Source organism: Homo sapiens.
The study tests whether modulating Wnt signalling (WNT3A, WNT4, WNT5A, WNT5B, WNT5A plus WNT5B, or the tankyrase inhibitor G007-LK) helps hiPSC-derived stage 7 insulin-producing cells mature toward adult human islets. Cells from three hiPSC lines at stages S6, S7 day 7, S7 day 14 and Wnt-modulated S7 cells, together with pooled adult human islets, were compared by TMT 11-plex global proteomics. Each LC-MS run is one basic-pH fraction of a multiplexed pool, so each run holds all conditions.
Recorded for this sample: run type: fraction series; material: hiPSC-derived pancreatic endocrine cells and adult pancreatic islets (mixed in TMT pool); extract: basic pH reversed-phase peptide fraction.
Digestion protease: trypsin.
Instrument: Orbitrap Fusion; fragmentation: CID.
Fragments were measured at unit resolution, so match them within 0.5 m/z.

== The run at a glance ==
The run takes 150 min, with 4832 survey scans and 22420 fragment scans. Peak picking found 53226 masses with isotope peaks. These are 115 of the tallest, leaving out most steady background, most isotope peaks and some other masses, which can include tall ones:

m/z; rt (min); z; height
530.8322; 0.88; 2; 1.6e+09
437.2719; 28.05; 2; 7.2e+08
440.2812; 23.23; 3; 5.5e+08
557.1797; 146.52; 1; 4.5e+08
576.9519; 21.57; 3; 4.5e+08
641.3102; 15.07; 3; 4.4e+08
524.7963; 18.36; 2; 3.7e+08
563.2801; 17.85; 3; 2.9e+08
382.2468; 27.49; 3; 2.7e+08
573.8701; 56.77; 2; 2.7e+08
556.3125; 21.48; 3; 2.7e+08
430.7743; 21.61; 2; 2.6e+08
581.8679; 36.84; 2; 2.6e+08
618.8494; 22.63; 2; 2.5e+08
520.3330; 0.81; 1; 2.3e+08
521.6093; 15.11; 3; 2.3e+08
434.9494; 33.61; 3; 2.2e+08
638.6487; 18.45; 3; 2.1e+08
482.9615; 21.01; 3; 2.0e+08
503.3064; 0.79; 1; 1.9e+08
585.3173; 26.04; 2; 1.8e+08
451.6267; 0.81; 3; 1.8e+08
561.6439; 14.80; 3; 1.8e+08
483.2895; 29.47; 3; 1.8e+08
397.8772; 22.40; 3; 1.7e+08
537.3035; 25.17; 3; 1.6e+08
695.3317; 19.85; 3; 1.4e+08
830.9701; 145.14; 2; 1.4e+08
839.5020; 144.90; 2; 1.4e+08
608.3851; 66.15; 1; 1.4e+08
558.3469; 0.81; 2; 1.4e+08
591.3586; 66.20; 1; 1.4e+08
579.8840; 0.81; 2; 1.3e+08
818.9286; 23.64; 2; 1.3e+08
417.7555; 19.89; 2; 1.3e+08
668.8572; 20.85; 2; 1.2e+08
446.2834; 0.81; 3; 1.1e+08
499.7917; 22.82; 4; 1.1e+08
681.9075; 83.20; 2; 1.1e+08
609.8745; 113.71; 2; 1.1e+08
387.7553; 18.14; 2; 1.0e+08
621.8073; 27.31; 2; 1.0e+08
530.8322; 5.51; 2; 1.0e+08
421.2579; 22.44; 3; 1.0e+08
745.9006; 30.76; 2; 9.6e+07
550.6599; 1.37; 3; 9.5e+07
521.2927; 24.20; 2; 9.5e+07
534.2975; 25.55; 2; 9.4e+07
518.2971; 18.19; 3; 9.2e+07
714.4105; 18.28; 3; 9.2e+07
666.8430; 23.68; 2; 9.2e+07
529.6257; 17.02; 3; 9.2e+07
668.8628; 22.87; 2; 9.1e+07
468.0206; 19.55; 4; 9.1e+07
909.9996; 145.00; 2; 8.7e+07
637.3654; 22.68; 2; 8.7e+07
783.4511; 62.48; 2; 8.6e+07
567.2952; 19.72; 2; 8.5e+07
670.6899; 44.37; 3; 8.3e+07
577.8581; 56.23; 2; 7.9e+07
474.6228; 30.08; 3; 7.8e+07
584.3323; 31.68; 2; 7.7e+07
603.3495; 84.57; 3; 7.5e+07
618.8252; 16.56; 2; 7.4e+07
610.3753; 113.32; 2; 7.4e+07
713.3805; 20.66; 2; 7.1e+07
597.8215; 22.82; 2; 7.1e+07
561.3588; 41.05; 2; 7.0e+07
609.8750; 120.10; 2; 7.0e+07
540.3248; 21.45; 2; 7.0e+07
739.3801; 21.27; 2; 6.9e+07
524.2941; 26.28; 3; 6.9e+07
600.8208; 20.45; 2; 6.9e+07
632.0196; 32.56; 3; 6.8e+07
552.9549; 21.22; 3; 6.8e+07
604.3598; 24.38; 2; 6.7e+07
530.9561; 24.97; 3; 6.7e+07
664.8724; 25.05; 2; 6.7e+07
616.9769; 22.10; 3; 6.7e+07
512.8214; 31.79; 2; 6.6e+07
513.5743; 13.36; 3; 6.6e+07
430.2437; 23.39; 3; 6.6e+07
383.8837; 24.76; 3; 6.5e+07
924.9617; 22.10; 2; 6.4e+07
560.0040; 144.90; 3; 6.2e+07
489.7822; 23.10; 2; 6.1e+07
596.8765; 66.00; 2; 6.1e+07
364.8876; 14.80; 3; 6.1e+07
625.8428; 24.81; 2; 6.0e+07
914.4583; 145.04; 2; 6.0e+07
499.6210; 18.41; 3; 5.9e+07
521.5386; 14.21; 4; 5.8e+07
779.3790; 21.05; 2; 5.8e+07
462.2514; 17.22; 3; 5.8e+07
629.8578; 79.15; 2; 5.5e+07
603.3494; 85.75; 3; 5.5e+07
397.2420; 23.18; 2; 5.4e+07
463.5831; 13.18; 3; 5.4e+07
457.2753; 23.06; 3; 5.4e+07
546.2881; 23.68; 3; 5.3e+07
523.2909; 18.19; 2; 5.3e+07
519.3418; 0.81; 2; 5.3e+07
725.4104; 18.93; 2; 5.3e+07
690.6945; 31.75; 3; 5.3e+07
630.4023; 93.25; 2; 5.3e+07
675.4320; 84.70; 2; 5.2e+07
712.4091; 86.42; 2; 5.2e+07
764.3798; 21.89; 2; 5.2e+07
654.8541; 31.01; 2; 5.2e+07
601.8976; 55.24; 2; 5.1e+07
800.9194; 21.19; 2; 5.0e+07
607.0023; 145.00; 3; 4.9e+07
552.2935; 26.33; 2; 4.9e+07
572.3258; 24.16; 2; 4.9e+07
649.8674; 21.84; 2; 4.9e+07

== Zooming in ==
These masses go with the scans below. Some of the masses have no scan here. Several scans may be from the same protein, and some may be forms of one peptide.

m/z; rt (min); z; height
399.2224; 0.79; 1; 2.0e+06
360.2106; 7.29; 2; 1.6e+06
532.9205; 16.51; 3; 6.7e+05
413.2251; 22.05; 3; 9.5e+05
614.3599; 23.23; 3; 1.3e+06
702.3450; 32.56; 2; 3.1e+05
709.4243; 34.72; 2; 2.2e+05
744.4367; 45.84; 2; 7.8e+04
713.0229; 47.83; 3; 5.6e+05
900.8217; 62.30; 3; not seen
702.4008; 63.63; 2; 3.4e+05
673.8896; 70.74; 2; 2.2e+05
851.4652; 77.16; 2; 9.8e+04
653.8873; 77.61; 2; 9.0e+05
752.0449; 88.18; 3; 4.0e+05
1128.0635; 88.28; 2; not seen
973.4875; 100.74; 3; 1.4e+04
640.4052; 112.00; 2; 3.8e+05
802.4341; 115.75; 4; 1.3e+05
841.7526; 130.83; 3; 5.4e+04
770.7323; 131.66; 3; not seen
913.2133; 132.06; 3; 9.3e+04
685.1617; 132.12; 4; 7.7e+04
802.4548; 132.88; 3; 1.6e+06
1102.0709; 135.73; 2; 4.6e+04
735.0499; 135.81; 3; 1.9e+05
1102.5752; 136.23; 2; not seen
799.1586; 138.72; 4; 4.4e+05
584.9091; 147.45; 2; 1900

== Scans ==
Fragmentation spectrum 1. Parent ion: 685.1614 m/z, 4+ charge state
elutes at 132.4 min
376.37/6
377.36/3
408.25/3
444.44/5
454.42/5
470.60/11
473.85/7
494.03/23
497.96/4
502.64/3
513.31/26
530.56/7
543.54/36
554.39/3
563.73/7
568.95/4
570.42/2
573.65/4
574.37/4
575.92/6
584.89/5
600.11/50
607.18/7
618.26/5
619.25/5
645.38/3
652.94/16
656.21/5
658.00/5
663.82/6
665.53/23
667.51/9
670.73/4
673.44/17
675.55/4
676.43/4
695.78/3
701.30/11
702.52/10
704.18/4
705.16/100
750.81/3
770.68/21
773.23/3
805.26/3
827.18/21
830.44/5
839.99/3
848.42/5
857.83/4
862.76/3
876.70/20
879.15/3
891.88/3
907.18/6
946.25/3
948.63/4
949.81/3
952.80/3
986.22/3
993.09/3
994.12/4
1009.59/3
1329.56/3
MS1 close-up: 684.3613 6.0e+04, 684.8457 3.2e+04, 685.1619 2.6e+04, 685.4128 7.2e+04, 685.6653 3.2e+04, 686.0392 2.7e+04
Explained peaks:
y1	376.37
y3	570.42
y5²⁺	513.31
y9²⁺	705.16
y9³⁺	470.60
y10²⁺	770.68
y11²⁺	827.18
y12²⁺	876.70
b4	645.38
b7²⁺	494.03
b8²⁺	543.54
b9²⁺	600.11
b10²⁺	665.53
Putative peptide: [+229.1629]-SQTVQNVVLMPVSTPK[+229.1629]PPK[+229.1629]
Confidence in the match: 99%
Source protein: Glucocorticoid modulatory element-binding protein 1 (GMEB1, Q9Y692)

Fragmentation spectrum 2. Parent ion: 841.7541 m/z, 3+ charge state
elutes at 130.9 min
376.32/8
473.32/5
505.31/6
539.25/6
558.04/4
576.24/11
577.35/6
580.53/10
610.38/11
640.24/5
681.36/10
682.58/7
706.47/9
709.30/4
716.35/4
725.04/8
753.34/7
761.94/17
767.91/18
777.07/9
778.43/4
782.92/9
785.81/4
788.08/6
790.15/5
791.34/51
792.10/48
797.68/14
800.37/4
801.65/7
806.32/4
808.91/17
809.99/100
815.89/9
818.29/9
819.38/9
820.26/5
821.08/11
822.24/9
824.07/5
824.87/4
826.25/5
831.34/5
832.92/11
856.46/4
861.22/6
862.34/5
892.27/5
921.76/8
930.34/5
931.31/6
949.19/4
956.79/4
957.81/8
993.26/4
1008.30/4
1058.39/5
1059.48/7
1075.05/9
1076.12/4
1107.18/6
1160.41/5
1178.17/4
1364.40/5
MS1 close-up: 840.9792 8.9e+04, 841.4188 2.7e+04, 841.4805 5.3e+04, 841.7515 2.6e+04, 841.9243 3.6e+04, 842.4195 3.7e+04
Explained peaks:
y1	376.32
y2	539.25
y3	610.38
y4	681.36
y5	818.29
y8²⁺	580.53
y11²⁺	725.04
b4	716.35
b5	831.34
y5-H2O	800.37
b7-NH3	1058.39
Putative peptide: [+229.1629]-VNC[+57.0215]LDEN[+0.9840]GMTPLMHAAYK[+229.1629]
Confidence in the match: 85%
Other possibilities: another sequence or form - 15%
Source protein: Ankyrin repeat and MYND domain-containing protein 2 (ANKMY2, Q8IV38)

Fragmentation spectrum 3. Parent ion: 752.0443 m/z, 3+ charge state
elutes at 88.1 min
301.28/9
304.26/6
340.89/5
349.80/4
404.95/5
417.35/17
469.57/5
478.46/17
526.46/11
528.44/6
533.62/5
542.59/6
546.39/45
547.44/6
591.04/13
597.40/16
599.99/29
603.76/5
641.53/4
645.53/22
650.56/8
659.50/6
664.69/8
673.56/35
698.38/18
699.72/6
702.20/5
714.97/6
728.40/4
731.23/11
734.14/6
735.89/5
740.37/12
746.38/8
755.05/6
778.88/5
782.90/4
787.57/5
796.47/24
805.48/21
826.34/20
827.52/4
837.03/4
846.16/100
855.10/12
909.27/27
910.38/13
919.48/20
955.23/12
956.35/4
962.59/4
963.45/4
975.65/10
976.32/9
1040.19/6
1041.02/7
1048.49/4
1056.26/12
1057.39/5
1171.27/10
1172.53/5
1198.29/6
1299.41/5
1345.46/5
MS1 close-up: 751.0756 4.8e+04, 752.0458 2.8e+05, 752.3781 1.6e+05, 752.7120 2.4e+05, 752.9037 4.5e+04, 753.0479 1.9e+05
Explained peaks:
y2	304.26
y3	417.35
y4	546.39
y5	645.53
y6	746.38
y7	909.27
y10²⁺	650.56
y11²⁺	714.97
y12²⁺	778.88
b1	301.28
b3	526.46
b4	597.40
b5	698.38
b6	826.34
b7²⁺	478.46
b8²⁺	542.59
b9²⁺	599.99
b10²⁺	673.56
b11²⁺	755.05
b12²⁺	805.48
b13²⁺	855.10
b14²⁺	919.48
b15²⁺	976.32
y6-H2O	728.40
b9-H2O²⁺	591.04
b12-H2O²⁺	796.47
b13-H2O²⁺	846.16
y4 13C	547.44
b6 13C	827.52
y7 13C	910.38
Putative peptide: [+229.1629]-APQATQEQDFYTVELER
Confidence in the match: 99%
Source protein: Membrane-associated guanylate kinase, WW and PDZ domain-containing protein 1 (MAGI1, Q96QZ7)

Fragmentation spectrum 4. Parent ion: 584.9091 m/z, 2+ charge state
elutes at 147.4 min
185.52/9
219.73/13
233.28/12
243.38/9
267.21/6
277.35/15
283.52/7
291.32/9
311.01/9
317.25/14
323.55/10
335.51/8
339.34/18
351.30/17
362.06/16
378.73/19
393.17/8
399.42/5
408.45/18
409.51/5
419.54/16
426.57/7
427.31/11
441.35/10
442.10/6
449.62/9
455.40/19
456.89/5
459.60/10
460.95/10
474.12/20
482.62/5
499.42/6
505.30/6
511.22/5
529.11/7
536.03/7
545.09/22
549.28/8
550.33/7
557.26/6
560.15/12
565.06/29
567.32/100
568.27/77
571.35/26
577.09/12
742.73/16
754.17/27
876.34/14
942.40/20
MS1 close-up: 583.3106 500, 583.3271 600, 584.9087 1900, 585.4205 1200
Explained peaks: none
Putative peptide: none found

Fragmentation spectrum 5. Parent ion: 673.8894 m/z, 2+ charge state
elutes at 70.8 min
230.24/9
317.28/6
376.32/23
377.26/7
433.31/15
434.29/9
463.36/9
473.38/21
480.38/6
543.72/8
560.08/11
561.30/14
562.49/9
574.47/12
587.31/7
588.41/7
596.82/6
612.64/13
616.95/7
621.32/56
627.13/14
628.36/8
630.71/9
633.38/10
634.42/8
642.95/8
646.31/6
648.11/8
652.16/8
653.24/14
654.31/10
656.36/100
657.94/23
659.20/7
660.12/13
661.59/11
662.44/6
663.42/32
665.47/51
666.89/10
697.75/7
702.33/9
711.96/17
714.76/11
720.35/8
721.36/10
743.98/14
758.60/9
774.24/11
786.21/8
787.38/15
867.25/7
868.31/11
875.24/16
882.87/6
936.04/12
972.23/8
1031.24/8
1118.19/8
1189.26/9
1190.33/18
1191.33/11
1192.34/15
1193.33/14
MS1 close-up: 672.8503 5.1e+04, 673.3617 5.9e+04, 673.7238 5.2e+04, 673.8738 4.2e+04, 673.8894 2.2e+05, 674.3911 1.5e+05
Explained peaks:
y1	376.32
y2	463.36
y4	633.38
y5	720.35
b1	317.28
b2	480.38
b3	627.13
y1 13C	377.26
Putative peptide: [+229.1629]-SYFSGLSK[+229.1629]
Confidence in the match: 90%
Source protein: 5-aminolevulinate synthase, non-specific, mitochondrial (ALAS1, P13196)

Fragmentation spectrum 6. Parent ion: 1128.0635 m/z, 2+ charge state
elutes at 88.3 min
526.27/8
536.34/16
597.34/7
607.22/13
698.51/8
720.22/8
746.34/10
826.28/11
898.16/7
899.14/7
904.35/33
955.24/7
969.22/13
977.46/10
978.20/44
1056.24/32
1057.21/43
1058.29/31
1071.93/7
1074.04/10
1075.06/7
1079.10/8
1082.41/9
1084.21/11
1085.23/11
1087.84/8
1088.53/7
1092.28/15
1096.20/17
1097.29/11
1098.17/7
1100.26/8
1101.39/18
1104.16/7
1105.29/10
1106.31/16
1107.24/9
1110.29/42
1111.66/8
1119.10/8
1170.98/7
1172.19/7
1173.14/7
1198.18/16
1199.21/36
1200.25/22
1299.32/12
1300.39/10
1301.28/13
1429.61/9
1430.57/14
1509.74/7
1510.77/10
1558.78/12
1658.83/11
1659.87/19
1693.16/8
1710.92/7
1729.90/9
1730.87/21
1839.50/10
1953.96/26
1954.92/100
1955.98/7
Relative to scan 3, this peptide measures about 1.00 Da heavier. Shared peaks include scan 3's b3, b4, b6 and y6.
Explained peaks:
y6	746.34
y8	1056.24
y11	1429.61
y16	1954.92
y16²⁺	978.20
b3	526.27
b4	597.34
b6	826.28
b7	955.24
b8	1084.21
b9	1199.21
precursor-H2O²⁺	1119.10
b9 13C	1200.25
y16 13C	1955.98
Putative peptide: [+229.1629]-APQATQEQ[+0.9840]DFYTVELER
Confidence in the match: 60%
Other possibilities: another sequence or form - 40%
Source protein: Membrane-associated guanylate kinase, WW and PDZ domain-containing protein 1 (MAGI1, Q96QZ7), if the peptide is right

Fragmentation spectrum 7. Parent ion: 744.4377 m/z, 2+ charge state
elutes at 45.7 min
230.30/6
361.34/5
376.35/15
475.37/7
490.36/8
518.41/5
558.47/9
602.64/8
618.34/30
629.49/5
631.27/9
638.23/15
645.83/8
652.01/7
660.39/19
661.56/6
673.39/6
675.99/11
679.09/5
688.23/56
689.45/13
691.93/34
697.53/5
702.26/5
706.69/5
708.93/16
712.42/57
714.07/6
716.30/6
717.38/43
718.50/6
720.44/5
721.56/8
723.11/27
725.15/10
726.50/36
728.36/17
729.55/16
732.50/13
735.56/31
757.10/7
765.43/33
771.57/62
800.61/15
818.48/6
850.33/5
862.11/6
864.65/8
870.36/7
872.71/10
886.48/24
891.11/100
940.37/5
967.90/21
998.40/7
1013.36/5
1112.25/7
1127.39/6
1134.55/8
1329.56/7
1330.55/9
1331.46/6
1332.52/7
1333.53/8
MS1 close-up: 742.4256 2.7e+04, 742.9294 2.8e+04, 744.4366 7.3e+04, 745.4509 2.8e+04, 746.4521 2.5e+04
Explained peaks:
y1	376.35
y2	475.37
y5	771.57
b1	361.34
b2	490.36
b3	618.34
b4	717.38
precursor-H2O²⁺	735.56
b4 13C	718.50
Putative peptide: [+229.1629]-MEQVPAQVK[+229.1629]
Confidence in the match: 99%
Source protein: Threonylcarbamoyladenosine tRNA methylthiotransferase (CDKAL1, Q5VV42)

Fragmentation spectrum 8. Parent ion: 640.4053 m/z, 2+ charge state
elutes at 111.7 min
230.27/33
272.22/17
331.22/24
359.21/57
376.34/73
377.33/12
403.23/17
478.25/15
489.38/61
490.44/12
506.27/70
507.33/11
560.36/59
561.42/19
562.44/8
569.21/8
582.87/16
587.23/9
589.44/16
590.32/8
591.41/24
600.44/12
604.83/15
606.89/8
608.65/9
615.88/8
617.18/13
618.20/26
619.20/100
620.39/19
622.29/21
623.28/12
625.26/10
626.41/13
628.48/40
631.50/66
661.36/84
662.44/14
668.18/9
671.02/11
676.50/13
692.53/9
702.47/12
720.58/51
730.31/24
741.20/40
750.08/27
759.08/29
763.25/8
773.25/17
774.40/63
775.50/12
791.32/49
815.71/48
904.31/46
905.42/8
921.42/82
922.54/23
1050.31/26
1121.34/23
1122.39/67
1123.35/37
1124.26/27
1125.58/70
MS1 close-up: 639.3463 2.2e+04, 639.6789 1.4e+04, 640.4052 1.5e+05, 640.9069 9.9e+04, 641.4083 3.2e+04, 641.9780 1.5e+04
Explained peaks:
y1	376.34
y2	489.38
y3	560.36
y4	661.36
y5	774.40
y6	921.42
b1	359.21
b2	506.27
b3	619.20
b4	720.58
b5	791.32
b6	904.31
b4-H2O	702.47
b5-H2O	773.25
a2	478.25
a3	591.41
a5	763.25
a1 or y4²⁺	331.22
precursor-H2O²⁺	631.50
y1 13C	377.33
y2 13C	490.44
b2 13C	507.33
y3 13C	561.42
b3 13C	620.39
y4 13C	662.44
y5 13C	775.50
b6 13C	905.42
y6 13C	922.54
Putative peptide: [+229.1629]-EFLTALK[+229.1629]
Confidence in the match: 99%
Source protein: DNA-directed RNA polymerase III subunit RPC9 (CRCP, O75575)

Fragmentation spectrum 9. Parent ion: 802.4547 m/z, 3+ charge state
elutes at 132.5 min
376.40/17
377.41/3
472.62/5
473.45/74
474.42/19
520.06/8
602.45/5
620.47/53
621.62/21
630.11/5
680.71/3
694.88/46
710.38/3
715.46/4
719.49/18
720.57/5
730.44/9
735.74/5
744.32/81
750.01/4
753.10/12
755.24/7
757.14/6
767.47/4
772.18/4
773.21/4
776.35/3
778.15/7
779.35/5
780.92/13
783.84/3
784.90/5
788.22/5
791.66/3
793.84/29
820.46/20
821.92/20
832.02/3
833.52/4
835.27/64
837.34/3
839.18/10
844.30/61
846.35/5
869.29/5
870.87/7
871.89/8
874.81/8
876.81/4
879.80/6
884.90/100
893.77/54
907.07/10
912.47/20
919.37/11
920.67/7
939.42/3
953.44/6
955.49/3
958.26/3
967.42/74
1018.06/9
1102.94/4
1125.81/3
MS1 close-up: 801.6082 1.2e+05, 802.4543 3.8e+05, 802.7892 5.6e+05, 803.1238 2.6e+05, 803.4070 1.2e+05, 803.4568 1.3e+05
Explained peaks:
y1	376.40
y2	473.45
y3	620.47
y4	719.49
y5	820.46
b4	715.46
b7²⁺	520.06
b9²⁺	630.11
b11²⁺	744.32
b12²⁺	793.84
b13²⁺	844.30
b14²⁺	893.77
b15²⁺	967.42
y3-H2O	602.45
b13-H2O²⁺	835.27
y1 13C	377.41
y2 13C	474.42
y3 13C	621.62
y4 13C	720.57
Putative peptide: [+229.1629]-ERVTPPEGYEVVTVFPK[+229.1629]
Confidence in the match: 99%
Source protein: PDZ and LIM domain protein 1 (PDLIM1, O00151)

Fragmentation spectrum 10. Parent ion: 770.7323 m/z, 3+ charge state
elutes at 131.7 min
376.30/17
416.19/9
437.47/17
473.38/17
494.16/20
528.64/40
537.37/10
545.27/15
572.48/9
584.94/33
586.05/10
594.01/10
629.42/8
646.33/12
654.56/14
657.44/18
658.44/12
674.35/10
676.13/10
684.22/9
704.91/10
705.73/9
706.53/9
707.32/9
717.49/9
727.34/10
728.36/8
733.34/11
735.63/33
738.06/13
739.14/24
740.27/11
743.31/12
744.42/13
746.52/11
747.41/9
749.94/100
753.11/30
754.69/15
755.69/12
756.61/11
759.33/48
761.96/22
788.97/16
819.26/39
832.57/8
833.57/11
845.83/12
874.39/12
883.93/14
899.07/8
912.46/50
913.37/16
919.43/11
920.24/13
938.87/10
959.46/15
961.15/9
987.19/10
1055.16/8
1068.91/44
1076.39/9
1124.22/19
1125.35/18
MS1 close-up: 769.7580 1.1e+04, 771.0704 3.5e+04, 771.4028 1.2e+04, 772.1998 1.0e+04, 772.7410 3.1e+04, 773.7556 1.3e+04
Explained peaks:
y3	416.19
y4	545.27
y5	646.33
b4	572.48
b5	629.42
b9²⁺	537.37
b10²⁺	594.01
b18²⁺	1068.91
b9-H2O²⁺	528.64
b10-H2O²⁺	584.94
b13-H2O²⁺	759.33
Putative peptide: [+229.1629]-TLAGGPM[+15.9949]ISIYDAETEQLR
Confidence in the match: 90%
Source protein: Protein N-terminal asparagine amidohydrolase (NTAN1, Q96AB6)

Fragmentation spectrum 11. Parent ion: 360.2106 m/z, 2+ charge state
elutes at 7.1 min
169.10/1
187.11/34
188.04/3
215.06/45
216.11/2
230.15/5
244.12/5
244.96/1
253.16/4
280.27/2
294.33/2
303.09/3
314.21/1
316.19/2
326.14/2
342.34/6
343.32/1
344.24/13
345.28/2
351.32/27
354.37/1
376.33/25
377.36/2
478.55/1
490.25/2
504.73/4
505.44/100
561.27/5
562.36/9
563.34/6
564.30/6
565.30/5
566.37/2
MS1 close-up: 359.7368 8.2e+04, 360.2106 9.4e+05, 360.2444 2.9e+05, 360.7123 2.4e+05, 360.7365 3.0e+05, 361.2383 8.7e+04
Explained peaks: none
Putative peptide: unidentified

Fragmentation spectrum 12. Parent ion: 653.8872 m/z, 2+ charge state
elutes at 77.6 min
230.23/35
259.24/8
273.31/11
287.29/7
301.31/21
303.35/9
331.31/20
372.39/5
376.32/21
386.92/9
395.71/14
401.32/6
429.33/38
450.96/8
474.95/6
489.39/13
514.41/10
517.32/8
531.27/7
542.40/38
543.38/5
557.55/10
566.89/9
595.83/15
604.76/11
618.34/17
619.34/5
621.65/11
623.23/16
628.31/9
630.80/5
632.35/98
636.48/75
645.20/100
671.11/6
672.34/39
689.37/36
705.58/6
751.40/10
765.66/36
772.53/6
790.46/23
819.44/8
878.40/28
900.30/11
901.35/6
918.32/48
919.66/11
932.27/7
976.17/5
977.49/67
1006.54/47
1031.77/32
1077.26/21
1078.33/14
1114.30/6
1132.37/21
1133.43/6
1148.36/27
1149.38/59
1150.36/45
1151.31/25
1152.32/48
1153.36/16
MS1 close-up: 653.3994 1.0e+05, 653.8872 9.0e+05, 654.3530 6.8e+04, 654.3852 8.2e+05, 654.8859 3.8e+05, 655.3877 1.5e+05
Explained peaks:
y4	517.32
y5	618.34
y6	765.66
y7	878.40
y8	1006.54
b1	301.31
b2	429.33
b3	542.40
b4	689.37
b5	790.46
b6	918.32
b7	1031.77
y3-NH3	372.39
b5-H2O	772.53
a1	273.31
a2	401.32
a3	514.41
precursor-H2O²⁺	645.20
b3 13C	543.38
y5 13C	619.34
Putative peptide: [+229.1629]-AQLFTQITR
Confidence in the match: 99%
Source protein: Importin-13 (IPO13, O94829)

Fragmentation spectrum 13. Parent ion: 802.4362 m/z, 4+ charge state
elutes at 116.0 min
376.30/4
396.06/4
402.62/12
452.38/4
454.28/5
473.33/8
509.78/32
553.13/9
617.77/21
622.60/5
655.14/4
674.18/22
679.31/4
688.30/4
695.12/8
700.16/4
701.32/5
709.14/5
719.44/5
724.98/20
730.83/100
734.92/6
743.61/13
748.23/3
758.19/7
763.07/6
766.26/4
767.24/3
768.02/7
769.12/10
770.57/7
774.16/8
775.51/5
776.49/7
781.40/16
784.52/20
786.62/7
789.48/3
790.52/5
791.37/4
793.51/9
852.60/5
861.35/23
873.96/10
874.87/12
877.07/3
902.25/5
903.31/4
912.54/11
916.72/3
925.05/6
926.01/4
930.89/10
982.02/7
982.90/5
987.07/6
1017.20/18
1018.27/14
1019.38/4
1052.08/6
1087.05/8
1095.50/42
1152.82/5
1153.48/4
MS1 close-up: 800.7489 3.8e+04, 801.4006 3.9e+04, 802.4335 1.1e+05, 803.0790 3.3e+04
Explained peaks:
y6²⁺	553.13
y8²⁺	674.18
y11²⁺	861.35
y12²⁺	925.05
y13²⁺	982.02
b4	688.30
b5²⁺	402.62
b6	902.25
b7	1017.20
b11²⁺	743.61
b13²⁺	873.96
b14²⁺	930.89
y9²⁺ or y15³⁺	730.83
y15²⁺ or b17²⁺	1095.50
b7 13C	1018.27
Putative peptide: [+229.1629]-SHYADVDPENQNFLLESNLGK[+229.1629]K[+229.1629] picked at isotope +1
Confidence in the match: 95%
Source protein: Sodium-coupled neutral amino acid symporter 2 (SLC38A2, Q96QD8)

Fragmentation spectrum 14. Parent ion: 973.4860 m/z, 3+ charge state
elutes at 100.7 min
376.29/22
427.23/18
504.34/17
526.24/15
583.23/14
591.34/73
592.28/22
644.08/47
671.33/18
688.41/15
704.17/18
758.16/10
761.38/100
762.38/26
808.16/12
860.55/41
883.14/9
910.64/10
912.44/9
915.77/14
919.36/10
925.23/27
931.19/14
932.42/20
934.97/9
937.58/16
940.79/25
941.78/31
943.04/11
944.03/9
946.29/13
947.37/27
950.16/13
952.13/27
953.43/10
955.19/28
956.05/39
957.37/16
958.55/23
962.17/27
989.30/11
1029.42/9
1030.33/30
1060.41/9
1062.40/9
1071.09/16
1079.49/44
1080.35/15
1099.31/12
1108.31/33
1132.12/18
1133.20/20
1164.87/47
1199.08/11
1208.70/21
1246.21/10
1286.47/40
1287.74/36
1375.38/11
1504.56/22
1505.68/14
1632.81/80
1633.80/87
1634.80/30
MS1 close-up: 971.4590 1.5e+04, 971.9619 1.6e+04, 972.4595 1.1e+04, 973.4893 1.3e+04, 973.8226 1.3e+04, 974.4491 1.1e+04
Explained peaks:
y1	376.29
y2	504.34
y3	591.34
y5	761.38
y6	860.55
y8	1060.41
y10	1286.47
y10²⁺	644.08
b4	671.33
b11	1504.56
b12	1632.81
b16²⁺	1030.33
b17²⁺	1079.49
b18²⁺	1108.31
b19²⁺	1164.87
y15-H2O²⁺	934.97
b20-H2O²⁺	1199.08
y3 13C	592.28
y5 13C	762.38
b11 13C	1505.68
b12 13C	1633.80
Putative peptide: [+229.1629]-LDVNSNC[+57.0215]VN[+0.9840]EEQPEAEVGISQK[+229.1629]
Confidence in the match: 50%
Other possibilities: [+229.1629]-LDVNSN[+0.9840]C[+57.0215]VNEEQPEAEVGISQK[+229.1629] - 40%; [+229.1629]-LDVN[+0.9840]SNC[+57.0215]VNEEQPEAEVGISQK[+229.1629] - 5%
The peaks do not settle the modification site.
Source protein: Ankyrin repeat and MYND domain-containing protein 2 (ANKMY2, Q8IV38)

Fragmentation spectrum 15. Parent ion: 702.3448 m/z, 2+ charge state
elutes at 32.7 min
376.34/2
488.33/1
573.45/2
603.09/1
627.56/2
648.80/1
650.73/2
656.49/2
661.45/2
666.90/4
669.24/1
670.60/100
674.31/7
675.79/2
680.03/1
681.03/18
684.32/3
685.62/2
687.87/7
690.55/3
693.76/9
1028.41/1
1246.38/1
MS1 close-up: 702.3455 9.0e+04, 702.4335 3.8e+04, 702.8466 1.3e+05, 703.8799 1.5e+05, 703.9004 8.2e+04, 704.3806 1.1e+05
Explained peaks:
y5	670.60
b2	488.33
y3-NH3	376.34
Putative peptide: [+229.1629]-EEM[+15.9949]VNYFAR
Confidence in the match: 80%
Other possibilities: another sequence or form - 20%
Source protein: N-alpha-acetyltransferase 35, NatC auxiliary subunit (NAA35, Q5VZE5), if the peptide is right

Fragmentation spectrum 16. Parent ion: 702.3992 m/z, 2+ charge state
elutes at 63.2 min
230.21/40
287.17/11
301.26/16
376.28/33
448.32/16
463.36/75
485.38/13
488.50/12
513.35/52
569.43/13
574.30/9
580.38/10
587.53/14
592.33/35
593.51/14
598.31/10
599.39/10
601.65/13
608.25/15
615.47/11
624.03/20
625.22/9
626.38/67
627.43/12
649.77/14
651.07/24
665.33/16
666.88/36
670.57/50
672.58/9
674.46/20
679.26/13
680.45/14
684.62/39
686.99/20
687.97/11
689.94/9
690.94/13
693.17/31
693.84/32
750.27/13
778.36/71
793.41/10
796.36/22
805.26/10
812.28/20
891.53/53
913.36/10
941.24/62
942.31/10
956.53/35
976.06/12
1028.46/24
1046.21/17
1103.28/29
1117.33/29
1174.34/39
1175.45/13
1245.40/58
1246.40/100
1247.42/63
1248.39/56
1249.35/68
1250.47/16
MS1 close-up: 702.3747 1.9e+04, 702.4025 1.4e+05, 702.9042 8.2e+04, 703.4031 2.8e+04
Explained peaks:
y1	376.28
y2	463.36
y3	592.33
y4	778.36
y5	891.53
b1	287.17
b3	513.35
b4	626.38
b5	812.28
b7	1028.46
y3-H2O	574.30
b4-H2O	608.25
a3	485.38
precursor-H2O²⁺	693.17
y3 13C	593.51
b4 13C	627.43
Putative peptide: [+229.1629]-GPELWESK[+229.1629]
Confidence in the match: 99%
Source protein: WASH complex subunit 5 (WASHC5, Q12768)

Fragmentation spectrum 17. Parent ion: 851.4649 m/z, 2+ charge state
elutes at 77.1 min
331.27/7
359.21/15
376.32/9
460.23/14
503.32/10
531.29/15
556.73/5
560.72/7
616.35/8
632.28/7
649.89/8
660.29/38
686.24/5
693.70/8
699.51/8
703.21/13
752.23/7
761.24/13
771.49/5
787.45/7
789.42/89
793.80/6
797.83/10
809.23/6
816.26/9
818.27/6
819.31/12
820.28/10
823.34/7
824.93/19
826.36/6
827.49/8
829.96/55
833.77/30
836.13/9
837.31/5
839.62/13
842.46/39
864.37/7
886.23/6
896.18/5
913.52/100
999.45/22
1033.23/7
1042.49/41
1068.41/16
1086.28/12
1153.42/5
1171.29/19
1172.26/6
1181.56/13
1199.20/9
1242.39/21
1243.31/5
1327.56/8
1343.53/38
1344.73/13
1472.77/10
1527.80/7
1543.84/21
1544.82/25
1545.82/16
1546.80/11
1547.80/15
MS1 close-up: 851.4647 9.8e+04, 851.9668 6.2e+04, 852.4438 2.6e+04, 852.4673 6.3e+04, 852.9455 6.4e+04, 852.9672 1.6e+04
Explained peaks:
y5	616.35
y6	703.21
y7	816.26
y8	913.52
y9	1042.49
y11	1242.39
y12	1343.53
b1	359.21
b2	460.23
b3	531.29
b4	660.29
b5	789.42
b6	886.23
b7	999.45
b8	1086.28
b10	1327.56
b12	1527.80
y6-NH3	686.24
y10-H2O	1153.42
b5-H2O	771.49
b8-H2O	1068.41
b9-H2O	1181.56
a1	331.27
a4	632.28
a5	761.24
y4 or a3	503.32
precursor-H2O²⁺	842.46
y11 13C	1243.31
y12 13C	1344.73
Putative peptide: [+229.1629]-ETAEEPLSIQSLR
Confidence in the match: 99%
Source protein: BBSome complex member BBS1 (BBS1, Q8NFJ9)

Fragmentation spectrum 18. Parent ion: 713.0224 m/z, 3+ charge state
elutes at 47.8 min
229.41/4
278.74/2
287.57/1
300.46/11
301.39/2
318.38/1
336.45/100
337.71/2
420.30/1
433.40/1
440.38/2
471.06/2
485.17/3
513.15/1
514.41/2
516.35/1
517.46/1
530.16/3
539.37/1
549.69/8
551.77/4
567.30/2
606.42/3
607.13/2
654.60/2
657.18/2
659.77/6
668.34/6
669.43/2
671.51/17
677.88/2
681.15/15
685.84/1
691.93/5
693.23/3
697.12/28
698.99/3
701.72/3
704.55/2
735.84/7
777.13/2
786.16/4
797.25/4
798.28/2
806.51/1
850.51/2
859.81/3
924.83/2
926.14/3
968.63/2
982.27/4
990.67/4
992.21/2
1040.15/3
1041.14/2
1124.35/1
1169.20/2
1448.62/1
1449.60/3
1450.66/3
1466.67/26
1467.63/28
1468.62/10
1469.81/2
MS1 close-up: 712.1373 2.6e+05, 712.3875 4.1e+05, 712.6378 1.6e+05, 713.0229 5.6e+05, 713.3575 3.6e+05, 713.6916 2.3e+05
Explained peaks:
y4	567.30
y5	668.34
y6	797.25
y12	1466.67
b2²⁺	229.41
b4	671.51
b4²⁺	336.45
b8²⁺	549.69
b9²⁺	606.42
b12²⁺	786.16
b15²⁺	982.27
y12-NH3	1449.60
b2-NH3	440.38
b12-H2O²⁺	777.13
y5 13C	669.43
y6 13C	798.28
y12-NH3 13C	1450.66
y12 13C	1467.63
Putative peptide: [+229.1629]-ARVDPTVENEETFMNR
Confidence in the match: 99%
Source protein: Mortality factor 4-like protein 1 (MORF4L1, Q9UBU8)

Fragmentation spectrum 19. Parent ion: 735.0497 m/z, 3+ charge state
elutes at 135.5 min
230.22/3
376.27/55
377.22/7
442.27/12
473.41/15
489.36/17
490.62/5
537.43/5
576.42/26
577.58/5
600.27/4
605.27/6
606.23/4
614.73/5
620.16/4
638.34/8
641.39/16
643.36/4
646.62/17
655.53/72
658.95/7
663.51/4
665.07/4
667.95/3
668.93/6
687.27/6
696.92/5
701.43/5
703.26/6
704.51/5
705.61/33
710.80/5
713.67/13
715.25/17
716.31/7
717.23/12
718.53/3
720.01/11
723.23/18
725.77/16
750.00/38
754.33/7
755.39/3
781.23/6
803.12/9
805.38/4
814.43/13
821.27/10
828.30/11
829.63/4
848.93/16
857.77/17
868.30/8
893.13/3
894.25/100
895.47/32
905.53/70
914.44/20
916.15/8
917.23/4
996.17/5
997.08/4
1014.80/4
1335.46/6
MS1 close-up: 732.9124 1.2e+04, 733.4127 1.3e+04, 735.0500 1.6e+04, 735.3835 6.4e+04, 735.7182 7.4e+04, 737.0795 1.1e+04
Explained peaks:
y1	376.27
y2	489.36
y3	576.42
y4	705.61
y9²⁺	655.53
b4	781.23
b10²⁺	750.00
b11²⁺	814.43
b12²⁺	857.77
b13²⁺	914.44
b11-H2O²⁺	805.38
b12-H2O²⁺	848.93
b13-H2O²⁺	905.53
a3	638.34
y1 13C	377.22
y3 13C	577.58
Putative peptide: [+229.1629]-YWSDIPTDQYESLK[+229.1629]
Confidence in the match: 99%
Source protein: Importin-13 (IPO13, O94829)

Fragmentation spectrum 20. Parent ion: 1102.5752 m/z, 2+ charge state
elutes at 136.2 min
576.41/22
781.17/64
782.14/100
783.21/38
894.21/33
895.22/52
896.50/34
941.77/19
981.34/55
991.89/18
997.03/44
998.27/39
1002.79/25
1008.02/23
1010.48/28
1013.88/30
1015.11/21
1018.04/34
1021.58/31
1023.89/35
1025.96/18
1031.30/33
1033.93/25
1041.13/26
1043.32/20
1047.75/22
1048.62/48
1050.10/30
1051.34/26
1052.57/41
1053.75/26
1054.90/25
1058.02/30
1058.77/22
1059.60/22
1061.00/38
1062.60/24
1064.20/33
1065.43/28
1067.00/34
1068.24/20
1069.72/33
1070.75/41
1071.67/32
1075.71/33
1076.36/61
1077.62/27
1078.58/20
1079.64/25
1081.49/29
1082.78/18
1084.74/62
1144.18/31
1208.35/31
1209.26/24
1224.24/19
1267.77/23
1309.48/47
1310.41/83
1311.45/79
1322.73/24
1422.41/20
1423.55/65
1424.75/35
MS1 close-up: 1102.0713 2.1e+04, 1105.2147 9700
Explained peaks: none
Putative peptide: no reliable match

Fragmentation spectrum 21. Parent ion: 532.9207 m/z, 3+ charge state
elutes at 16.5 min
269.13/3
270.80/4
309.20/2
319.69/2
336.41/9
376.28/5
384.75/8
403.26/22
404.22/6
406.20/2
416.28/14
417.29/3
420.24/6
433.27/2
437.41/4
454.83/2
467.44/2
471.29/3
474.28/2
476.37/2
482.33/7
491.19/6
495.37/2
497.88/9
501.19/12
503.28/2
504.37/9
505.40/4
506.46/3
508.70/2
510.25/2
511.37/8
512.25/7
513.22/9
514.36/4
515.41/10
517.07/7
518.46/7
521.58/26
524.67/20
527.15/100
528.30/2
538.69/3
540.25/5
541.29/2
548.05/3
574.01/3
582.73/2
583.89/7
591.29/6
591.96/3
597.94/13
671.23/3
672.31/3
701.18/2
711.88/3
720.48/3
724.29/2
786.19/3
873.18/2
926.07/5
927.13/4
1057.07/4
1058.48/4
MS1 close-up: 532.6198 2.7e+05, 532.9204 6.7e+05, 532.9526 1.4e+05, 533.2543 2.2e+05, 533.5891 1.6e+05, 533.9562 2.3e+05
Explained peaks:
y3	403.26
y4	540.25
y5	671.23
y5²⁺	336.41
y6	786.19
y10²⁺	591.29
b2	416.28
b3	513.22
b5	724.29
b9²⁺	597.94
b11²⁺	711.88
y6-H2O²⁺	384.75
precursor-H2O³⁺	527.15
y3 13C	404.22
b2 13C	417.29
b3 13C	514.36
y4 13C	541.29
Putative peptide: [+229.1629]-GEPPNSDMHPMR
Confidence in the match: 99%
Source protein: Serine/threonine-protein kinase 26 (STK26, Q9P289)

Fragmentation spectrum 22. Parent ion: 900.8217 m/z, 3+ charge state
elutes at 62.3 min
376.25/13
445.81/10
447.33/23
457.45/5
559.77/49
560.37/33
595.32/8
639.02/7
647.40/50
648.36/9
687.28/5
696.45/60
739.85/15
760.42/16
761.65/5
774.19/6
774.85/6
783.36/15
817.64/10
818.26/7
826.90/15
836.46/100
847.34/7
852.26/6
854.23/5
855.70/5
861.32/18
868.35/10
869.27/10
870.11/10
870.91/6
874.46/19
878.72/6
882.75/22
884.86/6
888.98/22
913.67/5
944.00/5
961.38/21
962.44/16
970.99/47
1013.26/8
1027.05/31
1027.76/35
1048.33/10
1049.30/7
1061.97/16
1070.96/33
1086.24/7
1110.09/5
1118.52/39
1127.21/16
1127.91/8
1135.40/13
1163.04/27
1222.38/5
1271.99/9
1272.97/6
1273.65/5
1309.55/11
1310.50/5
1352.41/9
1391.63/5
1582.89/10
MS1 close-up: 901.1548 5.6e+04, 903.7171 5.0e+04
Explained peaks:
y1	376.25
y2	447.33
y3	560.37
y4	647.40
y5	760.42
y6	874.46
y11	1309.55
y14	1582.89
b4²⁺	445.81
b6²⁺	559.77
b7²⁺	595.32
b8²⁺	639.02
b9	1391.63
b9²⁺	696.45
b10²⁺	739.85
b12²⁺	826.90
b16²⁺	1027.76
b17²⁺	1070.96
b19²⁺	1163.04
b13-H2O²⁺	861.32
b17-H2O²⁺	1061.97
y17-H2O²⁺ or y7	961.38
b6 or b18-H2O²⁺	1118.52
y4 13C	648.36
y11 13C	1310.50
Putative peptide: [+229.1629]-K[+229.1629]SSELDASDSSSSSNLSLAK[+229.1629]
Confidence in the match: 99%
Source protein: MAP/microtubule affinity-regulating kinase 3 (MARK3, P27448)

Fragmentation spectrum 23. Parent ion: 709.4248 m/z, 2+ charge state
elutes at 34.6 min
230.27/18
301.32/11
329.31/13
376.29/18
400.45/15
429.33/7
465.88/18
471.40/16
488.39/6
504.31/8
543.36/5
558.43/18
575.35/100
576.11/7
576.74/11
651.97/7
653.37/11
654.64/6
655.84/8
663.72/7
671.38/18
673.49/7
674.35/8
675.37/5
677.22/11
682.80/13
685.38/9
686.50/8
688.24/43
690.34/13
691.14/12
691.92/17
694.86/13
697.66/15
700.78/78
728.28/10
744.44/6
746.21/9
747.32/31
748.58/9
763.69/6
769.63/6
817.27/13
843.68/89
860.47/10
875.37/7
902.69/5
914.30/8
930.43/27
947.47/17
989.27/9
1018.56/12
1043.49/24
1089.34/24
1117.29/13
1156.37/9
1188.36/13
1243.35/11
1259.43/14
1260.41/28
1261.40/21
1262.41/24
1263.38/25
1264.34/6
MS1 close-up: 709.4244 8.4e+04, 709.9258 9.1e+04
Explained peaks:
y1	376.29
y2	504.31
y3	575.35
y4	690.34
y5	747.32
y6	860.47
y7	947.47
y8	1018.56
b1	329.31
b2	400.45
b3	471.40
b4	558.43
b5	671.38
b6	728.28
b7	843.68
b8	914.30
y4-NH3	673.49
y7-NH3	930.43
b5-H2O	653.37
a1	301.32
precursor-H2O²⁺	700.78
Putative peptide: [+229.1629]-VAASIGN[+0.9840]AQK[+229.1629]
Confidence in the match: 99%
Source protein: PDZ and LIM domain protein 1 (PDLIM1, O00151)

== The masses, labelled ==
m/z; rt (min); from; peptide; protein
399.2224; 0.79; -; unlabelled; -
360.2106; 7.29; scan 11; unlabelled; -
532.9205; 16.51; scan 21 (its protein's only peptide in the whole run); [+229.1629]-GEPPNSDMHPMR; STK26 (rests on one peptide)
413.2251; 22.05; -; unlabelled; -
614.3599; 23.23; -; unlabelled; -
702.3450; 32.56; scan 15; [+229.1629]-EEM[+15.9949]VNYFAR (uncertain); NAA35, if the peptide is right
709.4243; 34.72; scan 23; [+229.1629]-VAASIGN[+0.9840]AQK[+229.1629]; PDLIM1
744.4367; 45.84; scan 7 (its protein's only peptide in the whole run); [+229.1629]-MEQVPAQVK[+229.1629]; CDKAL1 (rests on one peptide)
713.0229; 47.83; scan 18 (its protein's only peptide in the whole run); [+229.1629]-ARVDPTVENEETFMNR; MORF4L1 (rests on one peptide)
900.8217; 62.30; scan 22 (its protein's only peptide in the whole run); [+229.1629]-K[+229.1629]SSELDASDSSSSSNLSLAK[+229.1629]; MARK3 (rests on one peptide)
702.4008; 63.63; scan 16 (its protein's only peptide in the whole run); [+229.1629]-GPELWESK[+229.1629]; WASHC5 (rests on one peptide)
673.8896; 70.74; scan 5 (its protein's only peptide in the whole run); [+229.1629]-SYFSGLSK[+229.1629]; ALAS1 (rests on one peptide)
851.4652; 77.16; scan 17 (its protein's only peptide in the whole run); [+229.1629]-ETAEEPLSIQSLR; BBS1 (rests on one peptide)
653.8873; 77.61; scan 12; [+229.1629]-AQLFTQITR; IPO13
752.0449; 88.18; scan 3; [+229.1629]-APQATQEQDFYTVELER; MAGI1
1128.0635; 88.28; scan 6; [+229.1629]-APQATQEQ[+0.9840]DFYTVELER (uncertain); MAGI1, if the peptide is right
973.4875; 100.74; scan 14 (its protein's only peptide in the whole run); [+229.1629]-LDVNSNC[+57.0215]VN[+0.9840]EEQPEAEVGISQK[+229.1629] (site uncertain); ANKMY2 (rests on one peptide)
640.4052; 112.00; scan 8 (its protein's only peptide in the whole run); [+229.1629]-EFLTALK[+229.1629]; CRCP (rests on one peptide)
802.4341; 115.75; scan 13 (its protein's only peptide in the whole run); [+229.1629]-SHYADVDPENQNFLLESNLGK[+229.1629]K[+229.1629] picked at isotope +1; SLC38A2 (rests on one peptide)
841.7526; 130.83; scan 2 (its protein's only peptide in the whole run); [+229.1629]-VNC[+57.0215]LDEN[+0.9840]GMTPLMHAAYK[+229.1629]; ANKMY2 (rests on one peptide)
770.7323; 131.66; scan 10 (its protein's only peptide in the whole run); [+229.1629]-TLAGGPM[+15.9949]ISIYDAETEQLR; NTAN1 (rests on one peptide)
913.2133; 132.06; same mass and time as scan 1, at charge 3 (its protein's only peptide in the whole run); [+229.1629]-SQTVQNVVLMPVSTPK[+229.1629]PPK[+229.1629]; GMEB1 (rests on one peptide)
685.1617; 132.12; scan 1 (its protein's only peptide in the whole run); [+229.1629]-SQTVQNVVLMPVSTPK[+229.1629]PPK[+229.1629]; GMEB1 (rests on one peptide)
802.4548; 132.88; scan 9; [+229.1629]-ERVTPPEGYEVVTVFPK[+229.1629]; PDLIM1
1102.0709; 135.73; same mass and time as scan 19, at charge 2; [+229.1629]-YWSDIPTDQYESLK[+229.1629]; IPO13
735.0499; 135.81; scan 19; [+229.1629]-YWSDIPTDQYESLK[+229.1629]; IPO13
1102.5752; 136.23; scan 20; unlabelled; -
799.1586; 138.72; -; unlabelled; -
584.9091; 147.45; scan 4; unlabelled; -

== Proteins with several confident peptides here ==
- Scans 2 and 14: 2 peptides of Ankyrin repeat and MYND domain-containing protein 2 (ANKMY2, Q8IV38). These scans cover residues 39-56 and 384-405 of its 441 residues.
- Scans 9 and 23: 2 peptides of PDZ and LIM domain protein 1 (PDLIM1, O00151). These scans cover residues 247-256 and 313-329 of its 329 residues.
- Scans 12 and 19: 2 peptides of Importin-13 (IPO13, O94829). These scans cover residues 89-111 of its 963 residues.